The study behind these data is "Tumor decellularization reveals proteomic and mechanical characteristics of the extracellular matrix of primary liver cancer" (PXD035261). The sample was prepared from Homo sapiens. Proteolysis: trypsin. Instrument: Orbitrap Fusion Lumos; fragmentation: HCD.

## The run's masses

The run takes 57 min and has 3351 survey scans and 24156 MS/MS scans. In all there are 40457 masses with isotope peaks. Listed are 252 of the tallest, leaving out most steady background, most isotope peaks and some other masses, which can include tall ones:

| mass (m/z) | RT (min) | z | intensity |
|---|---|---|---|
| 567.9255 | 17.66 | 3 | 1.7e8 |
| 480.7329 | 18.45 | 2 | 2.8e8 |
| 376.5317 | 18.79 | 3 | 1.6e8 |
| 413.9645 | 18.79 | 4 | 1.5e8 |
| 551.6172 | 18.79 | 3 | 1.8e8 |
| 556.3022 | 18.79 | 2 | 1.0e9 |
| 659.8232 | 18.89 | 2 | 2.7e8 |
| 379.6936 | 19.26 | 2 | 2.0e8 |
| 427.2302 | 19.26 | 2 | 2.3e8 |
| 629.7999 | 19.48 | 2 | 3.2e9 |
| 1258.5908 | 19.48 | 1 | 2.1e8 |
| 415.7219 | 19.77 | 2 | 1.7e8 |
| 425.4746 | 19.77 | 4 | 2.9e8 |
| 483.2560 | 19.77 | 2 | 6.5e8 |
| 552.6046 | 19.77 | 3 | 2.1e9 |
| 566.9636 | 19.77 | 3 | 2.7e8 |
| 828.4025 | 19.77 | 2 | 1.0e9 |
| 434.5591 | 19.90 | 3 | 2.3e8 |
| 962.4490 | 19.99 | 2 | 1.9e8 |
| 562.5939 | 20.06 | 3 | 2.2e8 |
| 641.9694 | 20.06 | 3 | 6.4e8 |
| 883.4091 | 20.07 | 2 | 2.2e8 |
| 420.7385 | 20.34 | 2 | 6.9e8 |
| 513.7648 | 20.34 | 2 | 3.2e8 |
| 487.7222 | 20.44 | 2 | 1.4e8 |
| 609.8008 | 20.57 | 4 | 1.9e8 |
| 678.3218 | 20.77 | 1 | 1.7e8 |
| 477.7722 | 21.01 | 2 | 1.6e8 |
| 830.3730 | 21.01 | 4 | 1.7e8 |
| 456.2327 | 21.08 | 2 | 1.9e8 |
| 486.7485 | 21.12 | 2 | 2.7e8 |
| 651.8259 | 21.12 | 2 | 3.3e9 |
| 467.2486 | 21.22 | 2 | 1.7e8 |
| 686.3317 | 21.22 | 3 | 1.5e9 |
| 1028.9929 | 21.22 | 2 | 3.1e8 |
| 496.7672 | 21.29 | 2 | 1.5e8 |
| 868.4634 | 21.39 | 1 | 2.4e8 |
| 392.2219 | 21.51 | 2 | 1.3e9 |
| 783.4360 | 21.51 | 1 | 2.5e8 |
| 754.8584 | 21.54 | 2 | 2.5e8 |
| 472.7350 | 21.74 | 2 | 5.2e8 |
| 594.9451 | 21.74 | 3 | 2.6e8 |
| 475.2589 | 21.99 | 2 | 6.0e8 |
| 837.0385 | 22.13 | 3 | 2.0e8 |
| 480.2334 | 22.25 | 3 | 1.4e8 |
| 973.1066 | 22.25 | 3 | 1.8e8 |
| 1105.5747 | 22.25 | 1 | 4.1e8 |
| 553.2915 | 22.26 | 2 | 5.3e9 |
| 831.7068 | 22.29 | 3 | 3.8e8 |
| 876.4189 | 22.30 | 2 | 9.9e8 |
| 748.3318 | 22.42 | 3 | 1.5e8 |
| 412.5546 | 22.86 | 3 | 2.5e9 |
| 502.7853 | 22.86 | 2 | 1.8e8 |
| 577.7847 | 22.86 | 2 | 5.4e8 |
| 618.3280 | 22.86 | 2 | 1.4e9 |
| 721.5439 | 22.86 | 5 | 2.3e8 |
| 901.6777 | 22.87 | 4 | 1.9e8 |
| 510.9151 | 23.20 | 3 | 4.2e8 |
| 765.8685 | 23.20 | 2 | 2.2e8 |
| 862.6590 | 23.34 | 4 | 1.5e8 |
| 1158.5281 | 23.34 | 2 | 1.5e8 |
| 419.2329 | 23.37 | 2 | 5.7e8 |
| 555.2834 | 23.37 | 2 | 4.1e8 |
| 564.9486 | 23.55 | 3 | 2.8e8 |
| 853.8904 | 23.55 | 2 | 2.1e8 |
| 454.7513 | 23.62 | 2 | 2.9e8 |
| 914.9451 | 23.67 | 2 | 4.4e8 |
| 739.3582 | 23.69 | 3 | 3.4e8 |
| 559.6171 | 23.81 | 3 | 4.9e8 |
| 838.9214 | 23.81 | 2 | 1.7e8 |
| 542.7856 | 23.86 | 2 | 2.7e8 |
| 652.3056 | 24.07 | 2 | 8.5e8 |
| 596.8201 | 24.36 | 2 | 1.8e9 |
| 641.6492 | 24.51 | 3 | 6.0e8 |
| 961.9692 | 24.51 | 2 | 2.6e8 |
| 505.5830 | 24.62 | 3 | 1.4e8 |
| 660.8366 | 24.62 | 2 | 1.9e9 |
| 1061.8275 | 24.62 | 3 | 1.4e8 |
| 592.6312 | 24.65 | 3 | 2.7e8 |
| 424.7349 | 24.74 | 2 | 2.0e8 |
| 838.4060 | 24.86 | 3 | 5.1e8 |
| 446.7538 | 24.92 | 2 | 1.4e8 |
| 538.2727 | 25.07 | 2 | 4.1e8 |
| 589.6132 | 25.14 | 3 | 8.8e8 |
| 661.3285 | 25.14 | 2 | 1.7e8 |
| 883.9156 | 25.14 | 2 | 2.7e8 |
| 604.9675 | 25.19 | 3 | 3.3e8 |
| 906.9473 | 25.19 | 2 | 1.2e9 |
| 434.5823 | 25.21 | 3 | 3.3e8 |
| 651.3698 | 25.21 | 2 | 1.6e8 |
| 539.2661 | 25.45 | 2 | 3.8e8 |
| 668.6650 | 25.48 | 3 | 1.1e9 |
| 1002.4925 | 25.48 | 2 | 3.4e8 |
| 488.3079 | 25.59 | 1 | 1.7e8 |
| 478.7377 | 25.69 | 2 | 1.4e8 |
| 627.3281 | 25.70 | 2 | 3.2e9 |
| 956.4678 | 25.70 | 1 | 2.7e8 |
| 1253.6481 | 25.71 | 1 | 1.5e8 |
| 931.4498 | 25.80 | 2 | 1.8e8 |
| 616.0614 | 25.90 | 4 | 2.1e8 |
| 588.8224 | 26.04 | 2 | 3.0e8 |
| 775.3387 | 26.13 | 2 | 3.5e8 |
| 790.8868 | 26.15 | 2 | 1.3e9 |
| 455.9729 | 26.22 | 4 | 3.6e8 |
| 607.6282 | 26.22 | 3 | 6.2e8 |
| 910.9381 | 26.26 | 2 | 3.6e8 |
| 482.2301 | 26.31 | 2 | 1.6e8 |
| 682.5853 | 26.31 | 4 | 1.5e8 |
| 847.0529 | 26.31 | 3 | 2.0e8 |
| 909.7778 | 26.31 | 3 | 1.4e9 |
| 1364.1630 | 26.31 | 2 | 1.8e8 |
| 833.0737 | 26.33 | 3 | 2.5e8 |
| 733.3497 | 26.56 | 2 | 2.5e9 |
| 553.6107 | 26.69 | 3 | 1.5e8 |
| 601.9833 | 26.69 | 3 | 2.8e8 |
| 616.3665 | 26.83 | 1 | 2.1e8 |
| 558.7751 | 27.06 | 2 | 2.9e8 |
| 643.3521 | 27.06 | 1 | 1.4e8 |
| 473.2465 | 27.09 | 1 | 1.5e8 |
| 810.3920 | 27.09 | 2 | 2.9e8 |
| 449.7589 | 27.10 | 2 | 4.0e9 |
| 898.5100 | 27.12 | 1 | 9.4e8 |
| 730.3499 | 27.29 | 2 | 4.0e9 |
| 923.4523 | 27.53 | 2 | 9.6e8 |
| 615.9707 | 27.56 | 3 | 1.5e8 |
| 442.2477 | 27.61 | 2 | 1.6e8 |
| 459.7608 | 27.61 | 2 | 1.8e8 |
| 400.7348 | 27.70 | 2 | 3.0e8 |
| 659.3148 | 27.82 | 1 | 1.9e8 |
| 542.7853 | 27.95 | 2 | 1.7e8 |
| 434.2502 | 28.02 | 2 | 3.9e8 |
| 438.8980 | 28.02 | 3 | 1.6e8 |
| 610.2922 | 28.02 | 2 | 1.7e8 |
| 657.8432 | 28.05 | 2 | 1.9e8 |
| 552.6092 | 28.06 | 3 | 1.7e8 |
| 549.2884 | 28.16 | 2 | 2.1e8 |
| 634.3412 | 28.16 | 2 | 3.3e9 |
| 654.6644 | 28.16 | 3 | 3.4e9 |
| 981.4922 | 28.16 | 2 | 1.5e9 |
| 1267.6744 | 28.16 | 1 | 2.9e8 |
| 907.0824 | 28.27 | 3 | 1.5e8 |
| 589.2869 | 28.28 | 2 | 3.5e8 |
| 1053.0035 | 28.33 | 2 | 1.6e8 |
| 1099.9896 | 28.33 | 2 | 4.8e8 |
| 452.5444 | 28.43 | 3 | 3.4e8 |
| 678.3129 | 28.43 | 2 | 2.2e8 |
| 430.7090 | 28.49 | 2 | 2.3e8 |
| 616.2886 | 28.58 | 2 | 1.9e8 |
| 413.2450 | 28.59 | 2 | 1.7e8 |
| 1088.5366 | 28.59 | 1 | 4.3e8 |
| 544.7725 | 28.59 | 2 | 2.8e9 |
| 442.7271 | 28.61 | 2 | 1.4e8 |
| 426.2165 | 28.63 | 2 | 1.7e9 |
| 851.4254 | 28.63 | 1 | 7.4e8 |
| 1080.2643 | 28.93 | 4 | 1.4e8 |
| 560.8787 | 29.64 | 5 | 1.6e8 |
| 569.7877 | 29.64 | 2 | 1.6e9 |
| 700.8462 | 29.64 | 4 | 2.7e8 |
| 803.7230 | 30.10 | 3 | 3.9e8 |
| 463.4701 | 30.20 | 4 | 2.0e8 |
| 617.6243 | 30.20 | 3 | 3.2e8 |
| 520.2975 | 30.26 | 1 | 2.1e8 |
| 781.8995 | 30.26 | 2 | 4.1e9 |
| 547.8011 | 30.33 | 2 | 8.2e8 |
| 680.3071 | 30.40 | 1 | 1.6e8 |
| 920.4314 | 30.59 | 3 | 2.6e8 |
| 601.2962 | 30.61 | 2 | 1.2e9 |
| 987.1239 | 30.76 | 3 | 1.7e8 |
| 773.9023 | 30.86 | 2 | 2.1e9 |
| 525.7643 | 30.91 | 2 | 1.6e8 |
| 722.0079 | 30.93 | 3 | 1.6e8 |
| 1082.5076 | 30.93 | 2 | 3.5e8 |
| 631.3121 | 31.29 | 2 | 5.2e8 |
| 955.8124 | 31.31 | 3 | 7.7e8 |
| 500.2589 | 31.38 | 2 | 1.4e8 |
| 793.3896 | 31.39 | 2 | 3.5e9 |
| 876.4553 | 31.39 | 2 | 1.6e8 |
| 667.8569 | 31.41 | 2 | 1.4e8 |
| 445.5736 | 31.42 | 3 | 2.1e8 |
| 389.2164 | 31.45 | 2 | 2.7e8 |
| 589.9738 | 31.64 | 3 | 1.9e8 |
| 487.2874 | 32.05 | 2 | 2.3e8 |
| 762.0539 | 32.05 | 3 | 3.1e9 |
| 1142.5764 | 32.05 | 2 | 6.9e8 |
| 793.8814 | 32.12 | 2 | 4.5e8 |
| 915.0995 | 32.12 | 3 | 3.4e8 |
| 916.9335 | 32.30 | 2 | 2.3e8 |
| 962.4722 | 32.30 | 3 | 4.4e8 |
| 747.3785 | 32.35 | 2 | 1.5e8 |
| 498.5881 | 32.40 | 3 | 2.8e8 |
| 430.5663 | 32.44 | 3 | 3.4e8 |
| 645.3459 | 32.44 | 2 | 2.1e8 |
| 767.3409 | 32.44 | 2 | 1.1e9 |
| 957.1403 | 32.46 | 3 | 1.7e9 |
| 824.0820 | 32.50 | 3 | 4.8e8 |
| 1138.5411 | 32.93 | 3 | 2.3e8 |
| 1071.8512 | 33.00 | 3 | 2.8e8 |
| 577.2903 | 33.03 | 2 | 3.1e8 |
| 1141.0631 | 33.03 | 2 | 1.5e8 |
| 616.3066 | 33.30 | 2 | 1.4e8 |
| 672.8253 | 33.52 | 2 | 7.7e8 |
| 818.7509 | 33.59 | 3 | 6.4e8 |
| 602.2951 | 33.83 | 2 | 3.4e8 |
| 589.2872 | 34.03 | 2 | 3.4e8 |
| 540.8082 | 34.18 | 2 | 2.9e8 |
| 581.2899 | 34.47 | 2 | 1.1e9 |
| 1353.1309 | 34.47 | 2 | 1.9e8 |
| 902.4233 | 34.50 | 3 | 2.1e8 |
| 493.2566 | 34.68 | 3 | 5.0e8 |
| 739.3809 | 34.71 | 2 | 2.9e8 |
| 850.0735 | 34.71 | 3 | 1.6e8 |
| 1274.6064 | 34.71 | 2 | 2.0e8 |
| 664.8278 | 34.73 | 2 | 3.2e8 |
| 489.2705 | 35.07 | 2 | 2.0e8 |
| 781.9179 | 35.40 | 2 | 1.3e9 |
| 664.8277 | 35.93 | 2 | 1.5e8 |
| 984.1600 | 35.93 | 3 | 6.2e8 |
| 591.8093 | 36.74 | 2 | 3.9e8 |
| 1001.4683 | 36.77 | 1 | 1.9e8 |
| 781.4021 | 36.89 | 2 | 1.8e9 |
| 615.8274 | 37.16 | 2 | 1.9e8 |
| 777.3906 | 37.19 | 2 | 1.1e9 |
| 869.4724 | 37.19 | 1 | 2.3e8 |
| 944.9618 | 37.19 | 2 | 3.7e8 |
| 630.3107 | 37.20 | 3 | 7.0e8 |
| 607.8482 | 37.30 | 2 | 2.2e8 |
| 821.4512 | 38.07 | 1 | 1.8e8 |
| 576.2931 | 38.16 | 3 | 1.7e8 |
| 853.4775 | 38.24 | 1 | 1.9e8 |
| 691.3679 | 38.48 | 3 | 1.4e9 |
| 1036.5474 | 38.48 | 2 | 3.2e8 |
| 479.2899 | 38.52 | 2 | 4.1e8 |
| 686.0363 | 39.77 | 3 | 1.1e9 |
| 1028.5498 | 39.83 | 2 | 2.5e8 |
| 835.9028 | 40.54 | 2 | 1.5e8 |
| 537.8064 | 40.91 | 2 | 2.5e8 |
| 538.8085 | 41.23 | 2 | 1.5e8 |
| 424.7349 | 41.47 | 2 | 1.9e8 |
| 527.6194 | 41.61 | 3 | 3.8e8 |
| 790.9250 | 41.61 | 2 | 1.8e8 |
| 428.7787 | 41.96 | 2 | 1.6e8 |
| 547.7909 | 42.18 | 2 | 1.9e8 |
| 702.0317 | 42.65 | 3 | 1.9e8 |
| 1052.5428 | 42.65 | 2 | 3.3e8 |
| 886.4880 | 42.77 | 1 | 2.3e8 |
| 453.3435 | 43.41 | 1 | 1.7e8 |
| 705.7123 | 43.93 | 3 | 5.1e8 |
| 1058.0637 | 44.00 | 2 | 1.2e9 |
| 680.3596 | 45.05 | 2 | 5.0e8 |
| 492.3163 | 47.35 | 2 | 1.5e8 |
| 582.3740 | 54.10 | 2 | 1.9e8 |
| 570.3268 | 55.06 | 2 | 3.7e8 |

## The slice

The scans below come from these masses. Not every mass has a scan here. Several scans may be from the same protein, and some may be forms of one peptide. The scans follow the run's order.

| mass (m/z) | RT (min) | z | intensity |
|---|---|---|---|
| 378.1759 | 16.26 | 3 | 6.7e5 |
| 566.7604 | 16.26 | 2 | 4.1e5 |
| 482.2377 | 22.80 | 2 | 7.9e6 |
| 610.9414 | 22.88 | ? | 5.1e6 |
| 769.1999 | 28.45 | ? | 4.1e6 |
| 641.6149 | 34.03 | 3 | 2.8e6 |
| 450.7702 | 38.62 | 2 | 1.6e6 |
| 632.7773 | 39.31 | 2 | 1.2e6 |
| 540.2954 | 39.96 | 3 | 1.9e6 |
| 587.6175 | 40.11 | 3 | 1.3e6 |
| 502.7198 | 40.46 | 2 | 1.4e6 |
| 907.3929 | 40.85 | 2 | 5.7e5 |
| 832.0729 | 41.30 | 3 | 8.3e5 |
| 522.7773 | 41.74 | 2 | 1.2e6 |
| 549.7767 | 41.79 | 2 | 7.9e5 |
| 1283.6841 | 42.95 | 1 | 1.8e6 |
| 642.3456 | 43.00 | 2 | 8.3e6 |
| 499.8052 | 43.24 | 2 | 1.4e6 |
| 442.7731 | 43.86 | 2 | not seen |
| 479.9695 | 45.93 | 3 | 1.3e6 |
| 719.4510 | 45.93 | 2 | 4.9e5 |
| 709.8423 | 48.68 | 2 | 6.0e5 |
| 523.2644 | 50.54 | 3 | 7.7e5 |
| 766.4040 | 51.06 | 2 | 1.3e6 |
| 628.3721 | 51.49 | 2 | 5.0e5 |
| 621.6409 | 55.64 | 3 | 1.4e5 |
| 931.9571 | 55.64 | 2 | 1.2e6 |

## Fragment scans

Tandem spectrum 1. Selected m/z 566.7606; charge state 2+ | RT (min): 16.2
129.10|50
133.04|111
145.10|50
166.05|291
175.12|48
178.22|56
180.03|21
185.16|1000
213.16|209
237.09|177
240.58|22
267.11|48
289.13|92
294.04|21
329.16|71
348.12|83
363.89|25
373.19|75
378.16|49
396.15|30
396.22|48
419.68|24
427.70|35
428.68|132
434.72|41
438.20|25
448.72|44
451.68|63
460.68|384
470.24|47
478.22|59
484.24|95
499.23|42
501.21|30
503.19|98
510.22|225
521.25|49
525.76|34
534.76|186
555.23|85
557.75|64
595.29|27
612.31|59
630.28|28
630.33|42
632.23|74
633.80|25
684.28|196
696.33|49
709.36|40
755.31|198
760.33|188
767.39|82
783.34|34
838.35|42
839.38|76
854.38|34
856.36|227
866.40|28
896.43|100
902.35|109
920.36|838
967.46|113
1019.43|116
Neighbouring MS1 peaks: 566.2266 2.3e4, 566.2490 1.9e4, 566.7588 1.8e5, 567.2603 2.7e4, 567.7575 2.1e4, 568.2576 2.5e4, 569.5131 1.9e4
Rank 1: LVC[Carbamidomethyl]KEHEAM[Oxidation] 0.99
Ions assigned:
  166.05 y1
  237.09 y2
  503.19 y4
  632.23 y5
  760.33 y6
  920.36 y7
  460.68 y7++
  1019.43 y8
  510.22 y8++
  213.16 b2
  373.19 b3
  630.33 b5
  767.39 b6
  896.43 b7
  448.72 b7++
  967.46 b8
  484.24 b8++
  348.12 y3-H2O
  696.33 y6-CH4SO
  856.36 y7-CH4SO
  902.35 y7-H2O
  428.68 y7-CH4SO++
  451.68 y7-H2O++
  478.22 y8-CH4SO++
  501.21 y8-H2O++
  185.16 a2
  534.76 precursor-CH4SO++
  557.75 precursor-H2O++
  267.11 int(EH)
  289.13 int(C[Carbamidomethyl]K)
  396.15 int(EHE)
  555.23 int(C[Carbamidomethyl]KEH)
  133.04 immonium C(cam)

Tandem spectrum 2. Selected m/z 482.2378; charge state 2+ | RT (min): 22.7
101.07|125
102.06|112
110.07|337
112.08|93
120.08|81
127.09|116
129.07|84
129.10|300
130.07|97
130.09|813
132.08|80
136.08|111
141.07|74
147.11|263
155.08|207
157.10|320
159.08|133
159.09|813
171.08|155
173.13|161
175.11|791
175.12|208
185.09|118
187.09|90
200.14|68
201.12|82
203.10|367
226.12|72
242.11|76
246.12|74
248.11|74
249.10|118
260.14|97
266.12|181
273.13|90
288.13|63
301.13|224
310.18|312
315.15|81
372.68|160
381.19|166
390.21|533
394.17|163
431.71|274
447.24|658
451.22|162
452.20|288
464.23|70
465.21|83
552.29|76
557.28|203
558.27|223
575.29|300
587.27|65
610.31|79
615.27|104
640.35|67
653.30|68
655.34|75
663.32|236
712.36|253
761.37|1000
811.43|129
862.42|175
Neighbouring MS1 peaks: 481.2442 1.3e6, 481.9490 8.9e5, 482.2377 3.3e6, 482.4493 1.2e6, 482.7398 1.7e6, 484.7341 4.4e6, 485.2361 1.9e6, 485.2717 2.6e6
Rank 1: TTWQHYK 0.99
Ions assigned:
  147.11 y1
  310.18 y2
  447.24 y3
  575.29 y4
  761.37 y5
  381.19 y5++
  862.42 y6
  431.71 y6++
  203.10 b2
  129.10 y1-H2O
  130.09 y1-NH3
  557.28 y4-H2O
  558.27 y4-NH3
  372.68 y5-NH3++
  185.09 b2-H2O
  175.11 a2
  260.14 int(TW-CO)
  266.12 int(QH)
  273.13 int(HY-CO)
  288.13 int(TW)
  301.13 int(HY)
  315.15 int(WQ)
  452.20 int(WQH)
  615.27 int(WQHY)
  101.07 immonium Q
  110.07 immonium H
  136.08 immonium Y
  159.09 immonium W

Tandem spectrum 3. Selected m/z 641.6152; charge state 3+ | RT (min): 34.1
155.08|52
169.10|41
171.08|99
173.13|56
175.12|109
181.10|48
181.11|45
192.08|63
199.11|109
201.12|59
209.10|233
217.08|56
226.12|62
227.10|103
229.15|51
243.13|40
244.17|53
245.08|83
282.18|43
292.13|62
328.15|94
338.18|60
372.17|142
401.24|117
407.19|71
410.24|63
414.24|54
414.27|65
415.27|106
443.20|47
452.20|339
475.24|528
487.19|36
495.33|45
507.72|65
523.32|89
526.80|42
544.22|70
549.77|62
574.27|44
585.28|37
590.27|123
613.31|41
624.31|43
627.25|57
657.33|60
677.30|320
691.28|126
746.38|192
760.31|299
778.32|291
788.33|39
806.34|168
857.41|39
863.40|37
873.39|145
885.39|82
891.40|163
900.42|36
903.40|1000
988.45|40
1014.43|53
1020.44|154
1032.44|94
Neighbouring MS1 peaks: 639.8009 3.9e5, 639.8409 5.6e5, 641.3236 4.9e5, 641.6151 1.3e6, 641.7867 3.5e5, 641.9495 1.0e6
Rank 1: AHYDGFSLEPESDHYR 0.99
Ions assigned:
  175.12 y1
  338.18 y2
  475.24 y3
  590.27 y4
  677.30 y5
  806.34 y6
  903.40 y7
  452.20 y7++
  1032.44 y8
  209.10 b2
  372.17 b3
  487.19 b4
  544.22 b5
  691.28 b6
  778.32 b7
  891.40 b8
  1020.44 b9
  788.33 y6-H2O
  885.39 y7-H2O
  443.20 y7-H2O++
  1014.43 y8-H2O
  507.72 y8-H2O++
  760.31 b7-H2O
  873.39 b8-H2O
  181.11 a2
  863.40 a8
  173.13 int(SL-CO)
  199.11 int(EP-CO)
  201.12 int(SL)
  217.08 int(ES)
  227.10 int(EP)
  243.13 int(LE)
  292.13 int(GFS)

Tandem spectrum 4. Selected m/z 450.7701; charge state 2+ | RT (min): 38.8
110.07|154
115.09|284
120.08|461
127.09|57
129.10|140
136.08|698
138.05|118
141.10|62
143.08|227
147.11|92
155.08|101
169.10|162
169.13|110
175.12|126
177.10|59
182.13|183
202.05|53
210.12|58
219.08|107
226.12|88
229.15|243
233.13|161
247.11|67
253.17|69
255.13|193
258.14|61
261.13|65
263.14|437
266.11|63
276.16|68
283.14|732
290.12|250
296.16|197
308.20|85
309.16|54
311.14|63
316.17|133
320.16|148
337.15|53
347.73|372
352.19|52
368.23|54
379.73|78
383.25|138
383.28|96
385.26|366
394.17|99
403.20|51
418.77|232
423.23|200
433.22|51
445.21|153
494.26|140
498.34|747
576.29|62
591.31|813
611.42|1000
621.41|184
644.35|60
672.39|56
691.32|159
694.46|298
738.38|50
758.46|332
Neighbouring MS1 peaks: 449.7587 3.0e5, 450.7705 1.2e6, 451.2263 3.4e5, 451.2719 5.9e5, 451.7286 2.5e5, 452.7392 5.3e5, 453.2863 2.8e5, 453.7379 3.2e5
Rank 1: AAM[Oxidation]LIRPL 0.99
Ions assigned:
  229.15 y2
  385.26 y3
  498.34 y4
  611.42 y5
  758.46 y6
  379.73 y6++
  143.08 b2
  290.12 b3
  403.20 b4
  672.39 b6
  368.23 y3-NH3
  694.46 y6-CH4SO
  347.73 y6-CH4SO++
  226.12 b3-CH4SO
  115.09 a2
  418.77 precursor-CH4SO++
  383.28 int(LIR)

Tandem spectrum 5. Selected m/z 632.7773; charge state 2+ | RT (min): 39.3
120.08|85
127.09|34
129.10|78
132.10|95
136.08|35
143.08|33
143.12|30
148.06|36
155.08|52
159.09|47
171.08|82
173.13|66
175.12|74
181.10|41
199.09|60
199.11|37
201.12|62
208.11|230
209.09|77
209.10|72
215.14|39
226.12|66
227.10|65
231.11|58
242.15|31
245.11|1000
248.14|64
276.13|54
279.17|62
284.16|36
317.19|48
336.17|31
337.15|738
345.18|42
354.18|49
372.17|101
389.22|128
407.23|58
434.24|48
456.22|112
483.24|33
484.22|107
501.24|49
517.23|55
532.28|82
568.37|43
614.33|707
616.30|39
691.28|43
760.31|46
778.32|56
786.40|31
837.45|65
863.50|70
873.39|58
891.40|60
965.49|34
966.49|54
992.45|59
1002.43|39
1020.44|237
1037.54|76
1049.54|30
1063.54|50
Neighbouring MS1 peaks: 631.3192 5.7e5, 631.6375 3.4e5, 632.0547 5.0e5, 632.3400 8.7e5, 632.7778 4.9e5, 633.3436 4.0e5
Relative to scan 3, this peptide measures about 658.28 Da lighter. Recurring here: scan 3's b2, b3, b6, b7, b8 and b9. Shifted by that mass: that scan's y6 to 148.06 (y1 here), y7 to 245.11 (y2 here).
Rank 1: AHYDGFSLEPE 0.99
Ions assigned:
  148.06 y1
  245.11 y2
  209.10 b2
  372.17 b3
  691.28 b6
  778.32 b7
  891.40 b8
  1020.44 b9
  227.10 y2-H2O
  760.31 b7-H2O
  873.39 b8-H2O
  1002.43 b9-H2O
  992.45 a9
  120.08 immonium F
  136.08 immonium Y

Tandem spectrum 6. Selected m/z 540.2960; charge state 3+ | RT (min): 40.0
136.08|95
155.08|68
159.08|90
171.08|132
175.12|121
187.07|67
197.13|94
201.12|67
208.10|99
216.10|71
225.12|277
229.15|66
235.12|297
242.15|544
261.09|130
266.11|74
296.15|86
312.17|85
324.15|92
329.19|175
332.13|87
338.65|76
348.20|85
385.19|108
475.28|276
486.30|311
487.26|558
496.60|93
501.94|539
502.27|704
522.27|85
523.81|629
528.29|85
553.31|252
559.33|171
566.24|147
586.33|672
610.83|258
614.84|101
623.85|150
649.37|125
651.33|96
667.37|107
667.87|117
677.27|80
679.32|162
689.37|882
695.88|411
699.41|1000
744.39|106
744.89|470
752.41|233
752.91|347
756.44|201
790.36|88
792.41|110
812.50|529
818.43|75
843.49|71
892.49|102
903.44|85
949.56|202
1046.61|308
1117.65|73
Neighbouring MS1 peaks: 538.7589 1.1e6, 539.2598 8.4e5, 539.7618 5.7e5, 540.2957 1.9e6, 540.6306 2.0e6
Rank 1: LQMEAPHIIVGTPGR 0.99
Ions assigned:
  175.12 y1
  329.19 y3
  487.26 y5
  586.33 y6
  699.41 y7
  812.50 y8
  949.56 y9
  475.28 y9++
  1046.61 y10
  523.81 y10++
  1117.65 y11
  559.33 y11++
  623.85 y12++
  689.37 y13++
  242.15 b2
  312.17 y3-NH3
  614.84 y12-H2O++
  744.39 y14-H2O++
  744.89 y14-NH3++
  225.12 b2-NH3
  790.36 b7-NH3
  903.44 b8-NH3
  155.08 int(PG)
  159.08 int(GT)
  235.12 int(PH)
  261.09 int(ME)
  332.13 int(MEA)
  348.20 int(PHI)

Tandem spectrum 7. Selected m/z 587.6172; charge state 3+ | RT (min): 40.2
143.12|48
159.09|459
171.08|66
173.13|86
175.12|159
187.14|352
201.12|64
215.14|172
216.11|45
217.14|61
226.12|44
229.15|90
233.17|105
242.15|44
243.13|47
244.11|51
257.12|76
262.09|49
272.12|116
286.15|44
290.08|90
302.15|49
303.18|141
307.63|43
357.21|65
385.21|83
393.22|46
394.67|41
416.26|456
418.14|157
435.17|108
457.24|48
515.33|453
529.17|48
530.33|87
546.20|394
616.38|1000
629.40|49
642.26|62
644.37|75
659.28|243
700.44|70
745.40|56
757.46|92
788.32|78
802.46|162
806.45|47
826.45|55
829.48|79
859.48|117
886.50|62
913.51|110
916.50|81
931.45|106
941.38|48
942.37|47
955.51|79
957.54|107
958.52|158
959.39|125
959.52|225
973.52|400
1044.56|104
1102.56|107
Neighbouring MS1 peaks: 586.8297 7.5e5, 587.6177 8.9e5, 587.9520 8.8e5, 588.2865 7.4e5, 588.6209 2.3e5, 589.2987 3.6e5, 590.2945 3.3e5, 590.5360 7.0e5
Rank 1: C[Carbamidomethyl]EQQLEGGGWTVIQR 0.99
Ions assigned:
  175.12 y1
  303.18 y2
  416.26 y3
  515.33 y4
  616.38 y5
  802.46 y6
  859.48 y7
  916.50 y8
  973.52 y9
  1102.56 y10
  290.08 b2
  418.14 b3
  546.20 b4
  659.28 b5
  788.32 b6
  959.39 b9
  286.15 y2-NH3
  393.22 y6-NH3++
  955.51 y9-H2O
  529.17 b4-NH3
  642.26 b5-NH3
  941.38 b9-H2O
  942.37 b9-NH3
  262.09 a2
  173.13 int(TV-CO)
  201.12 int(TV)
  215.14 int(LE-CO)
  216.11 int(GW-CO)
  242.15 int(QL)
  243.13 int(LE)
  244.11 int(GW)
  257.12 int(QQ)
  159.09 immonium W

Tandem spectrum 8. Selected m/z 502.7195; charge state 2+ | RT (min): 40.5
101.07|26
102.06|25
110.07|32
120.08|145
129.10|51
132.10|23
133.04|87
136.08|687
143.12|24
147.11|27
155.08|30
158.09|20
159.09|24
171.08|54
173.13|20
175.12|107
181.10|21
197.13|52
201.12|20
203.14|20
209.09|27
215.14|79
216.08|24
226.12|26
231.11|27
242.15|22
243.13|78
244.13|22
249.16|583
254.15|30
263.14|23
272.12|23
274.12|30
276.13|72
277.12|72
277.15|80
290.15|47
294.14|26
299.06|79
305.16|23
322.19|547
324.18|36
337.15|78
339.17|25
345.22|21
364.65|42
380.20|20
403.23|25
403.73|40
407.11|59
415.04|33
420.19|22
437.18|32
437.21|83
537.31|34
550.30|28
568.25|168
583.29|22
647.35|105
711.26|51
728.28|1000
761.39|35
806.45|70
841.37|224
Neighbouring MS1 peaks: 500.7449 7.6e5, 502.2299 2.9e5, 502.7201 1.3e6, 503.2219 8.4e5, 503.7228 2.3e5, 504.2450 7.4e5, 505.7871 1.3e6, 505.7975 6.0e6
Rank 1: YLC[Carbamidomethyl]MDFR 0.99
Ions assigned:
  175.12 y1
  322.19 y2
  437.21 y3
  568.25 y4
  728.28 y5
  364.65 y5++
  841.37 y6
  277.15 b2
  437.18 b3
  158.09 y1-NH3
  305.16 y2-NH3
  420.19 y3-NH3
  711.26 y5-NH3
  249.16 a2
  274.12 int(LC[Carbamidomethyl])
  407.11 int(C[Carbamidomethyl]MD)
  120.08 immonium F
  133.04 immonium C(cam)
  136.08 immonium Y

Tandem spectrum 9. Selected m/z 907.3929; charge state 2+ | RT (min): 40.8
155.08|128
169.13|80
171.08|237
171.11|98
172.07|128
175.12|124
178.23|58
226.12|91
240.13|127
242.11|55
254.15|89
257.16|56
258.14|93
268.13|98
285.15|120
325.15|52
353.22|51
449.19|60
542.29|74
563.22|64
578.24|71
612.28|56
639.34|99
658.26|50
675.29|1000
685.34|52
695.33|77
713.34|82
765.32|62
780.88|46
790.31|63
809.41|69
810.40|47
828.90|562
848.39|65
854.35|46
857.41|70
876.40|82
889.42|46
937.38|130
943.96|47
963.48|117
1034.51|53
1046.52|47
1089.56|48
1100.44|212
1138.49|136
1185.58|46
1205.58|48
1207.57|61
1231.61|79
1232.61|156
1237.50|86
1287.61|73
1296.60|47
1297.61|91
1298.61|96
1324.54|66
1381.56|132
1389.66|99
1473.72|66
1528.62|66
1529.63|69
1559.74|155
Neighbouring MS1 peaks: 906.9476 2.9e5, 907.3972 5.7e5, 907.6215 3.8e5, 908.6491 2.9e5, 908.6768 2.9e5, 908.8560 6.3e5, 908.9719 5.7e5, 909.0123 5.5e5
Rank 1: GNIFGSHYFDPENC[Carbamidomethyl]R at M+1 0.99
Ions assigned:
  175.12 y1
  449.19 y3
  675.29 y5
  790.31 y6
  937.38 y7
  1100.44 y8
  1237.50 y9
  1324.54 y10
  1381.56 y11
  1528.62 y12
  172.07 b2
  285.15 b3
  713.34 b7
  876.40 b8
  1138.49 b10
  658.26 y5-NH3
  268.13 b3-NH3
  695.33 b7-H2O
  257.16 a3
  685.34 a7
  563.22 int(HYFD)
  1529.63 y12 iso1

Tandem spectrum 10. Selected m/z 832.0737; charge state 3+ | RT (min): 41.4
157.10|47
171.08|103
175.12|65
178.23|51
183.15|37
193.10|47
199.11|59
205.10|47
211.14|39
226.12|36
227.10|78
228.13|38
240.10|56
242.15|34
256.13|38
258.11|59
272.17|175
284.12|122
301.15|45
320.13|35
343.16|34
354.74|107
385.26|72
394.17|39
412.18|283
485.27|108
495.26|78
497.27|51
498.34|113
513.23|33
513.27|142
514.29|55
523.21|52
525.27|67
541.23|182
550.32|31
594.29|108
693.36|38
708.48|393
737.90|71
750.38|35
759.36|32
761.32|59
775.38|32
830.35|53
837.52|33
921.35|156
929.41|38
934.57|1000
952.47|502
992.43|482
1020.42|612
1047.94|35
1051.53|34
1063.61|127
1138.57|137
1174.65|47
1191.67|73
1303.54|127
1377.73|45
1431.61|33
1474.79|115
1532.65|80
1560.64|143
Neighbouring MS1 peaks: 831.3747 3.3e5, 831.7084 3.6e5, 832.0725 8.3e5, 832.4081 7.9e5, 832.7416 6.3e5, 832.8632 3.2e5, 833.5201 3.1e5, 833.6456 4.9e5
Rank 1: TMADRGEC[Carbamidomethyl]VPGEQEPEPILIPR 0.99
Ions assigned:
  175.12 y1
  272.17 y2
  385.26 y3
  498.34 y4
  708.48 y6
  354.74 y6++
  837.52 y7
  934.57 y8
  1063.61 y9
  1191.67 y10
  1377.73 y12
  1474.79 y13
  737.90 y13++
  761.32 b7
  921.35 b8
  1020.42 b9
  1303.54 b12
  1431.61 b13
  1560.64 b14
  1174.65 y10-NH3
  205.10 a2
  992.43 a9
  1532.65 a14
  183.15 int(PI-CO)
  199.11 int(EP-CO)
  211.14 int(PI)
  227.10 int(EP)
  240.10 int(EQ-H2O)
  258.11 int(EQ)
  284.12 int(PGE)
  412.18 int(PGEQ)
  541.23 int(PGEQE)
  550.32 int(PEPIL)

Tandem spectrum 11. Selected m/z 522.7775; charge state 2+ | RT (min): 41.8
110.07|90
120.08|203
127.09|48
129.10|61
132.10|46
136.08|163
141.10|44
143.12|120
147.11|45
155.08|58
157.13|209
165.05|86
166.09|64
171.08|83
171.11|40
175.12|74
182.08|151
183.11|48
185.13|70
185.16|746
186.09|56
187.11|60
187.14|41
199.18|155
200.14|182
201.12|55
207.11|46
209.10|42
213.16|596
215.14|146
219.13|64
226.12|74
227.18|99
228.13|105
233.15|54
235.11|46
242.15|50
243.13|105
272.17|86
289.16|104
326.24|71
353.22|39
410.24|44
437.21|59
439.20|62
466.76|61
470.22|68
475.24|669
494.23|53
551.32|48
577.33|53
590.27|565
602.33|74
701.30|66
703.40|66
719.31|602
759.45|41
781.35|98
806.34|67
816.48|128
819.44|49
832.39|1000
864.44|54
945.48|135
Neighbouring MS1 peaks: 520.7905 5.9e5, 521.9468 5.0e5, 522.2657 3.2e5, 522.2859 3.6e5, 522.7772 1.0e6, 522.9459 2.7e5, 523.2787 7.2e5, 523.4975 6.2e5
Rank 1: VLLEDWGGR 0.99
Ions assigned:
  175.12 y1
  289.16 y3
  475.24 y4
  590.27 y5
  719.31 y6
  832.39 y7
  945.48 y8
  213.16 b2
  326.24 b3
  701.30 y6-H2O
  185.16 a2
  199.18 int(LL-CO)
  215.14 int(LE-CO)
  227.18 int(LL)
  243.13 int(LE)

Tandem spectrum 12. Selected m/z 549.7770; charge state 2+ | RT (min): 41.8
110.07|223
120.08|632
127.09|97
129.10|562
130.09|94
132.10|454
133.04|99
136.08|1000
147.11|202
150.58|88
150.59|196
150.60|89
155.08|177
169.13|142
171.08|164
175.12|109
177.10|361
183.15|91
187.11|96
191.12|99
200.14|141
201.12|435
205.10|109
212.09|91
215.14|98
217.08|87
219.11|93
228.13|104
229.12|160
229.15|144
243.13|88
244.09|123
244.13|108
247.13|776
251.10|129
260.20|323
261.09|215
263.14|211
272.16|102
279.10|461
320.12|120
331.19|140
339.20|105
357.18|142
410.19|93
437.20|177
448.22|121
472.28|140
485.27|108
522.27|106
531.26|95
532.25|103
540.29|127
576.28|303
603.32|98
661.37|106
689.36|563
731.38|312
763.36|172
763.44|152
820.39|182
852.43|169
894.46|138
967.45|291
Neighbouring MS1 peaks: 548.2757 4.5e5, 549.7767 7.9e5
Rank 1: GFKDQIYDI 0.99
Ions assigned:
  132.10 y1
  247.13 y2
  410.19 y3
  894.46 y7
  205.10 b2
  448.22 b4
  576.28 b5
  689.36 b6
  852.43 b7
  967.45 b8
  229.12 y2-H2O
  177.10 a2
  661.37 a6
  357.18 int(DQI)
  485.27 int(KDQI)
  120.08 immonium F
  136.08 immonium Y

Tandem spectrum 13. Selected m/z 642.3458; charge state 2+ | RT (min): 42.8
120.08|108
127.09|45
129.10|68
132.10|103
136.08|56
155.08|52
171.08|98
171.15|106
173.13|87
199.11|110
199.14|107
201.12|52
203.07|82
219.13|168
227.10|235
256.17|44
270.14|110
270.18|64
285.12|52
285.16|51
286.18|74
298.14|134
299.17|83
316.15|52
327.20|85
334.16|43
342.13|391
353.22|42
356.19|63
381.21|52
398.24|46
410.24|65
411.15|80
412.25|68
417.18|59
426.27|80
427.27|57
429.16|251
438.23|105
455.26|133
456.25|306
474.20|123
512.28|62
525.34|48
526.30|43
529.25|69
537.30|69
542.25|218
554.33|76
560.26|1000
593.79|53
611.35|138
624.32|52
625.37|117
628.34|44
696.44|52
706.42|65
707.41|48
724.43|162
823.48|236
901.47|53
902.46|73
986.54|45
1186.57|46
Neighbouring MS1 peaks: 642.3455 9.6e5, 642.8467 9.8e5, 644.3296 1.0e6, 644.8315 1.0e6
Rank 1: VVAQGVGIPEDSI 0.99
Ions assigned:
  132.10 y1
  219.13 y2
  334.16 y3
  560.26 y5
  199.14 b2
  270.18 b3
  398.24 b4
  455.26 b5
  554.33 b6
  611.35 b7
  724.43 b8
  201.12 y2-H2O
  316.15 y3-H2O
  542.25 y5-H2O
  381.21 b4-NH3
  438.23 b5-NH3
  537.30 b6-NH3
  706.42 b8-H2O
  707.41 b8-NH3
  171.15 a2
  427.27 a5
  696.44 a8
  199.11 int(PE-CO)
  203.07 int(DS)
  227.10 int(PE)
  285.16 int(QGV)
  299.17 int(VAQ)
  327.20 int(GVGI)
  342.13 int(PED)
  356.19 int(VAQG)
  429.16 int(PEDS)

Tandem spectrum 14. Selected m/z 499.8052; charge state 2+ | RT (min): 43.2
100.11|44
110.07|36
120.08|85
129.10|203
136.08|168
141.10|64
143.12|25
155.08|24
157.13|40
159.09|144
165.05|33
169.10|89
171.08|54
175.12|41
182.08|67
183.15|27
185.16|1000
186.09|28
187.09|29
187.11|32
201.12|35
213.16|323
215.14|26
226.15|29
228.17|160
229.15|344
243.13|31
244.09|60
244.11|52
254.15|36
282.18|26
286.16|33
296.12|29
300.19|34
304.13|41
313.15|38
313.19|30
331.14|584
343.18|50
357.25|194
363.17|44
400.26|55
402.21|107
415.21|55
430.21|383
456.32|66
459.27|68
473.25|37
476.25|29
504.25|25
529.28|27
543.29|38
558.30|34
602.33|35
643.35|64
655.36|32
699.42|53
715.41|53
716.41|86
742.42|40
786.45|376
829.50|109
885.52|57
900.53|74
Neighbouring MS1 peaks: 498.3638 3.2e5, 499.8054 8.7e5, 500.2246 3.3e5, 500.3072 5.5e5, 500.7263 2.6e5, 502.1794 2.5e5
Rank 1: LVSGWVKPI 0.99
Ions assigned:
  229.15 y2
  357.25 y3
  456.32 y4
  699.42 y6
  786.45 y7
  885.52 y8
  213.16 b2
  300.19 b3
  543.29 b5
  313.19 y5-NH3++
  282.18 b3-H2O
  185.16 a2
  169.10 int(VS-H2O)
  187.11 int(VS)
  226.15 int(KP)
  228.17 int(VK)
  244.11 int(GW)
  286.16 int(WV)
  331.14 int(SGW)
  343.18 int(GWV)
  430.21 int(VSGW)
  159.09 immonium W

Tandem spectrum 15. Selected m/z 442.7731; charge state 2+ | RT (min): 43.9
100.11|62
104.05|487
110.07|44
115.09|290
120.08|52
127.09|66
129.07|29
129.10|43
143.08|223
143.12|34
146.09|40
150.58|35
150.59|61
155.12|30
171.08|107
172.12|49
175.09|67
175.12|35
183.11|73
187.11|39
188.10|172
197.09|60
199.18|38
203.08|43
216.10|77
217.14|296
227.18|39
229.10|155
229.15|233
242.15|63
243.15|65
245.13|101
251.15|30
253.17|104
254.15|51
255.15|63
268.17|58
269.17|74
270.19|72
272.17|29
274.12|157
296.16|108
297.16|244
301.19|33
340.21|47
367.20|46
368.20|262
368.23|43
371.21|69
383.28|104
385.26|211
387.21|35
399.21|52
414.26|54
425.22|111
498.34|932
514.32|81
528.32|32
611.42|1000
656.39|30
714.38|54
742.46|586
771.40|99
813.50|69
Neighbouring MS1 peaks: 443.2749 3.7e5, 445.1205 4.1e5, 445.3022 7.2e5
Compared with scan 4, the neutral mass is about 15.99 Da lighter. Recurring here: scan 4's b2, y2, y3, y4 and y5. Shifted by that mass: that scan's b3 to 274.12, b4 to 387.21, b6 to 656.39, y6 to 742.46.
Rank 1: AAMLIRPL 0.99
Ions assigned:
  229.15 y2
  385.26 y3
  498.34 y4
  611.42 y5
  742.46 y6
  813.50 y7
  143.08 b2
  274.12 b3
  387.21 b4
  656.39 b6
  368.23 y3-NH3
  115.09 a2
  175.09 int(AM-CO)
  199.18 int(LI-CO)
  203.08 int(AM)
  217.14 int(ML-CO)
  227.18 int(LI)
  245.13 int(ML)
  270.19 int(IR)
  383.28 int(LIR)
  514.32 int(MLIR)
  104.05 immonium M

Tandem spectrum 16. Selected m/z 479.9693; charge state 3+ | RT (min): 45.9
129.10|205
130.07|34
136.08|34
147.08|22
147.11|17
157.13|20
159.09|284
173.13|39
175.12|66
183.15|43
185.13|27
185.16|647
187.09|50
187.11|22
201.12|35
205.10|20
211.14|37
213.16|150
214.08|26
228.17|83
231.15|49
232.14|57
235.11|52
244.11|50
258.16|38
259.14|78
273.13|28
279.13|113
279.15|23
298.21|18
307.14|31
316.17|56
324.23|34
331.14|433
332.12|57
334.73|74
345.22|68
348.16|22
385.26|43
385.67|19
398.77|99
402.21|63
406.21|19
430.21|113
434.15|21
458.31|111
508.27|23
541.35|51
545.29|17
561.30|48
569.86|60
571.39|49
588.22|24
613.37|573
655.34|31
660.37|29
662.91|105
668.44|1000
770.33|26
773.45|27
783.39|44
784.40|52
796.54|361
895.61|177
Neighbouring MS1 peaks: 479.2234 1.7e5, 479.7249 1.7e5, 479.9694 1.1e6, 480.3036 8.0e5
Against scan 14, the neutral mass is about 439.29 Da heavier. Recurring here: that scan's b2. Shifted by that mass: scan 14's y2 to 668.44 (y6 here), y3 to 796.54 (y7 here), y4 to 895.61 (y8 here).
Rank 1: LVSGWVKPIIIGR 0.99
Ions assigned:
  175.12 y1
  232.14 y2
  345.22 y3
  458.31 y4
  571.39 y5
  668.44 y6
  334.73 y6++
  796.54 y7
  398.77 y7++
  895.61 y8
  541.35 y9++
  569.86 y10++
  613.37 y11++
  662.91 y12++
  213.16 b2
  185.16 a2
  183.15 int(PI-CO)
  187.11 int(VS)
  211.14 int(PI)
  228.17 int(VK)
  244.11 int(GW)
  324.23 int(PII)
  331.14 int(SGW)
  430.21 int(VSGW)
  159.09 immonium W

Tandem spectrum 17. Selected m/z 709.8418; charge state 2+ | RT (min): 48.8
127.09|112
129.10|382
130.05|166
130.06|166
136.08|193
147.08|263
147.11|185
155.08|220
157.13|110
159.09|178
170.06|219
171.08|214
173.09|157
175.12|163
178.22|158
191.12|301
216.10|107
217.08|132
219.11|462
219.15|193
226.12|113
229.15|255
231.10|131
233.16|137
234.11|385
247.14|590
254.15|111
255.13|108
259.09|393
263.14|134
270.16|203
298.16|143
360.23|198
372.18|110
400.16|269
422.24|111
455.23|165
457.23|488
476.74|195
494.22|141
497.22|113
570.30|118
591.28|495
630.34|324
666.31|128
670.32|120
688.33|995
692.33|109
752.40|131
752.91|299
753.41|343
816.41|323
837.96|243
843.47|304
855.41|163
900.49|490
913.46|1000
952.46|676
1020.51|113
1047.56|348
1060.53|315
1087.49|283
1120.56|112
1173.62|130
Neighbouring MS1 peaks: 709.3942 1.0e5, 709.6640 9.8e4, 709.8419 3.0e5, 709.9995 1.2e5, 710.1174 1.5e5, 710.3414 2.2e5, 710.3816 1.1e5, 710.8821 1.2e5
Rank 1: AFLPGMNPPPYSQ 0.99
Ions assigned:
  147.08 y1
  234.11 y2
  494.22 y4
  591.28 y5
  688.33 y6
  1087.49 y10
  219.11 b2
  130.05 y1-NH3
  216.10 y2-H2O
  217.08 y2-NH3
  670.32 y6-H2O
  191.12 a2
  400.16 int(PGMN)
  455.23 int(PPPY)
  497.22 int(PGMNP)
  136.08 immonium Y

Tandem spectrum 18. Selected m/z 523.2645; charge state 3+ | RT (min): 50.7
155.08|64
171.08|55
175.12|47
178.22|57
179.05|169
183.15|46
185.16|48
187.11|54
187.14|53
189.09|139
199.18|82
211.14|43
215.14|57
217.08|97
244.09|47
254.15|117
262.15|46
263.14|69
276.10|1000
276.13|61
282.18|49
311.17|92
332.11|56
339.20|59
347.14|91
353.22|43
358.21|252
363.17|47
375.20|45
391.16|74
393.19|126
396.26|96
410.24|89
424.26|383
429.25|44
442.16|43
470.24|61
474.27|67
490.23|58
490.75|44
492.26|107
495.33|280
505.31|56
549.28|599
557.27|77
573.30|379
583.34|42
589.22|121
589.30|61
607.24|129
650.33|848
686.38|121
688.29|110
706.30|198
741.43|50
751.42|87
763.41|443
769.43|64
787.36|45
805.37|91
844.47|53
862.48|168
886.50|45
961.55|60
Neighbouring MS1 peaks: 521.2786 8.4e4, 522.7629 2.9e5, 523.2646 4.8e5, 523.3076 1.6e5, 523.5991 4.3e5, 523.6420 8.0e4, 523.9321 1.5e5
Rank 1: SEDAGFVVITGVMSR 0.99
Ions assigned:
  175.12 y1
  262.15 y2
  393.19 y3
  492.26 y4
  549.28 y5
  650.33 y6
  763.41 y7
  862.48 y8
  961.55 y9
  217.08 b2
  332.11 b3
  607.24 b6
  706.30 b7
  805.37 b8
  844.47 y8-H2O
  442.16 b5-H2O
  589.22 b6-H2O
  688.29 b7-H2O
  787.36 b8-H2O
  189.09 a2
  187.14 int(IT-CO)
  215.14 int(IT)
  244.09 int(DAG)
  276.13 int(AGF)
  375.20 int(AGFV)
  391.16 int(DAGF)

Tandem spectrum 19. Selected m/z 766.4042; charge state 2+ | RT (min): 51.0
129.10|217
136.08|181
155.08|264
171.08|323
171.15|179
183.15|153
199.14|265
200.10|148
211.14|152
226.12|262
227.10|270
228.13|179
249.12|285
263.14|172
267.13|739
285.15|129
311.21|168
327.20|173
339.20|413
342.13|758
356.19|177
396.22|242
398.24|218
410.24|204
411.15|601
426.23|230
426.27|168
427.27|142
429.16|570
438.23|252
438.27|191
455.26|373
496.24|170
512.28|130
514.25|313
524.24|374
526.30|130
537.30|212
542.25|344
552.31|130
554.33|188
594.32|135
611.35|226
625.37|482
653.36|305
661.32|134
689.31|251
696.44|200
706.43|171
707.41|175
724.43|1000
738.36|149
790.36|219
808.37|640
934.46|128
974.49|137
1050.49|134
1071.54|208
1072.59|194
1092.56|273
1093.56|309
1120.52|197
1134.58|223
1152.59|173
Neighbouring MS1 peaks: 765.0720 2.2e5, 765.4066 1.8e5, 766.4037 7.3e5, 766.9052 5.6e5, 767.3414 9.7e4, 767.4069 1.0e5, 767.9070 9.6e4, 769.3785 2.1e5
Against scan 13, this peptide measures about 248.12 Da heavier. The peaks in common include scan 13's b2, b4, b5, b6, b7 and b8. Shifted by that mass: scan 13's y5 to 808.37 (y7 here).
Rank 1: VVAQGVGIPEDSIFT 0.99
Ions assigned:
  267.13 y2
  808.37 y7
  1134.58 y11
  199.14 b2
  398.24 b4
  455.26 b5
  554.33 b6
  611.35 b7
  724.43 b8
  1152.59 b12
  249.12 y2-H2O
  790.36 y7-H2O
  438.23 b5-NH3
  537.30 b6-NH3
  594.32 b7-NH3
  706.43 b8-H2O
  707.41 b8-NH3
  171.15 a2
  427.27 a5
  696.44 a8
  285.15 int(QGV)
  327.20 int(GVGI)
  342.13 int(PED)
  356.19 int(VAQG)
  429.16 int(PEDS)
  542.25 int(PEDSI)
  689.31 int(PEDSIF)

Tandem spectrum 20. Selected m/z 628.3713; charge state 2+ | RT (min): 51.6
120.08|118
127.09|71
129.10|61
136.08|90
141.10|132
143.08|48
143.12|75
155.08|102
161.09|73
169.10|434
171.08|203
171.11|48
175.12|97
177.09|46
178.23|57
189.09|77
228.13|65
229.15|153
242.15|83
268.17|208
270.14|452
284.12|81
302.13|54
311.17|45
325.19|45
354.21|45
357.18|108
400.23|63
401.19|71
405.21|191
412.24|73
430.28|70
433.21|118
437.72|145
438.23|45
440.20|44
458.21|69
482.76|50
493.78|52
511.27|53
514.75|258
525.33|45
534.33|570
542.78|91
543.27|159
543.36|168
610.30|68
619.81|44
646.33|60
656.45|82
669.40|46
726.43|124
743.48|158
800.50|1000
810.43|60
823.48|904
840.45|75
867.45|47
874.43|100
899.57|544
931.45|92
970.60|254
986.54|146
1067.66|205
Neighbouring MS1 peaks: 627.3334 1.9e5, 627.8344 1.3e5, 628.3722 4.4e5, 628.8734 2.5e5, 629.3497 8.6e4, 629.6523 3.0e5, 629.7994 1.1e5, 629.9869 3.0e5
Rank 1: TSPAVGSILAAIR 0.99
Ions assigned:
  175.12 y1
  430.28 y4
  543.36 y5
  656.45 y6
  743.48 y7
  800.50 y8
  899.57 y9
  970.60 y10
  1067.66 y11
  534.33 y11++
  189.09 b2
  357.18 b4
  525.33 y11-H2O++
  171.08 b2-H2O
  438.23 b5-H2O
  161.09 a2
  228.13 int(AVG)
  268.17 int(PAV)
  325.19 int(PAVG)

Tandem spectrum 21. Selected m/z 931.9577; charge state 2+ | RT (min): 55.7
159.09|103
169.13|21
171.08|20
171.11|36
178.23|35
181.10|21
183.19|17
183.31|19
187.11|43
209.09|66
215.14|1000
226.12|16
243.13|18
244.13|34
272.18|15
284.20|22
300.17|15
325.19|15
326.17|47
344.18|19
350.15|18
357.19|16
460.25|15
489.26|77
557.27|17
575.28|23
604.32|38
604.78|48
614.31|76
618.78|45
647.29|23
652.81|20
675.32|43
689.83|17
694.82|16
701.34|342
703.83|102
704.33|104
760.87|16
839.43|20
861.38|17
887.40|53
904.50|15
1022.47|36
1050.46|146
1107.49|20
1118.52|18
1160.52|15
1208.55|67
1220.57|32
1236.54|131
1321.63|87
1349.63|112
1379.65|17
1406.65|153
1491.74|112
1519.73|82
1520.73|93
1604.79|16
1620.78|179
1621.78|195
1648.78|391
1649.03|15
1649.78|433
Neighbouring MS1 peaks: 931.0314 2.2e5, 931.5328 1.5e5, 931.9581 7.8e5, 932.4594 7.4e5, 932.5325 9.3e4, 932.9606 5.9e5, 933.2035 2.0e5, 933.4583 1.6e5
Rank 1: AGFGRPDGEYWLGLEPV 0.99
Ions assigned:
  215.14 y2
  344.18 y3
  489.26 b5
  701.34 b7
  887.40 b9
  1050.46 b10
  1236.54 b11
  618.78 b11++
  1349.63 b12
  675.32 b12++
  1406.65 b13
  703.83 b13++
  1519.73 b14
  1648.78 b15
  326.17 y3-H2O
  694.82 b13-H2O++
  1022.47 a10
  1208.55 a11
  1321.63 a12
  1491.74 a14
  1620.78 a15
  171.11 int(LG)
  243.13 int(LE)
  272.18 int(WL-CO)
  284.20 int(LGL)
  300.17 int(WL)
  350.15 int(YW)
  357.19 int(WLG)
  159.09 immonium W
  704.33 b13++ iso1
  1520.73 b14 iso1
  1621.78 a15 iso1
  1649.78 b15 iso1

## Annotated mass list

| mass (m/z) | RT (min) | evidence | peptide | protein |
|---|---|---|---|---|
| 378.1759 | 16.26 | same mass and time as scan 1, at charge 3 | LVC[Carbamidomethyl]KEHEAM[Oxidation] | MFAP5 |
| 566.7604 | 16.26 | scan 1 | LVC[Carbamidomethyl]KEHEAM[Oxidation] | MFAP5 |
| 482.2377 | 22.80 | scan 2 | TTWQHYK | ANGPTL6 |
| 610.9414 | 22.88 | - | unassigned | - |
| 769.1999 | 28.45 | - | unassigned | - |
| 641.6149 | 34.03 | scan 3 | AHYDGFSLEPESDHYR | ANGPTL6 |
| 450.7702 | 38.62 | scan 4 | AAM[Oxidation]LIRPL | ANGPTL6 |
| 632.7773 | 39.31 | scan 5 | AHYDGFSLEPE | ANGPTL6 |
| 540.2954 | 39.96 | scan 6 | LQMEAPHIIVGTPGR | EIF4A1 |
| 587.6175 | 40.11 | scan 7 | C[Carbamidomethyl]EQQLEGGGWTVIQR | ANGPTL6 |
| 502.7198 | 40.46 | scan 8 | YLC[Carbamidomethyl]MDFR | FGF23 |
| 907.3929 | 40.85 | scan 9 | GNIFGSHYFDPENC[Carbamidomethyl]R at M+1 | FGF23 |
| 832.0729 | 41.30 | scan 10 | TMADRGEC[Carbamidomethyl]VPGEQEPEPILIPR | AMBP |
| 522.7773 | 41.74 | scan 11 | VLLEDWGGR | ANGPTL6 |
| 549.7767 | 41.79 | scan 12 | GFKDQIYDI | EIF4A1 |
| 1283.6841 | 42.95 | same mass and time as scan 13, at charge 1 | VVAQGVGIPEDSI | AMBP |
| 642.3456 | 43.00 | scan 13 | VVAQGVGIPEDSI | AMBP |
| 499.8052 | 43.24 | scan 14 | LVSGWVKPI | IDH1 |
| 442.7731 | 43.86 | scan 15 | AAMLIRPL | ANGPTL6 |
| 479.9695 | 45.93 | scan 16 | LVSGWVKPIIIGR | IDH1 |
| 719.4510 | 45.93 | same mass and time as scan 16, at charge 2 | LVSGWVKPIIIGR | IDH1 |
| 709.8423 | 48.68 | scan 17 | AFLPGMNPPPYSQ | FGF23 |
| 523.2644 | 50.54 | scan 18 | SEDAGFVVITGVMSR | FGF23 |
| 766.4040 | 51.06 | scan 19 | VVAQGVGIPEDSIFT | AMBP |
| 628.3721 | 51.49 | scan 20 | TSPAVGSILAAIR | TKFC |
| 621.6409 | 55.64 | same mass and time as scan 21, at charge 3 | AGFGRPDGEYWLGLEPV | ANGPTL6 |
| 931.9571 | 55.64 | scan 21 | AGFGRPDGEYWLGLEPV | ANGPTL6 |

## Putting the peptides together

- Scans 2, 3, 4, 5, 7, 11, 15 and 21: 7 peptides of Angiopoietin-related protein 6 (ANGPTL6, Q8NI99). These scans cover residues 287-301, 311-334, 347-355, 359-374 and 461-468 of its 470 residues.
- Scans 6 and 12: 2 peptides of Eukaryotic initiation factor 4A-I (EIF4A1, P60842). These scans cover residues 147-161 and 191-199 of its 406 residues.
- Scans 8, 9, 17 and 18: 4 peptides of Fibroblast growth factor 23 (FGF23, Q9GZV9). These scans cover residues 77-91, 93-114 and 144-156 of its 251 residues.
- Scans 10, 13 and 19: 3 peptides of Protein AMBP (AMBP, P02760). These scans cover residues 167-202 of its 352 residues.
- Scans 14 and 16: 2 peptides of Isocitrate dehydrogenase [NADP] cytoplasmic (IDH1, O75874). These scans cover residues 120-132 of its 414 residues.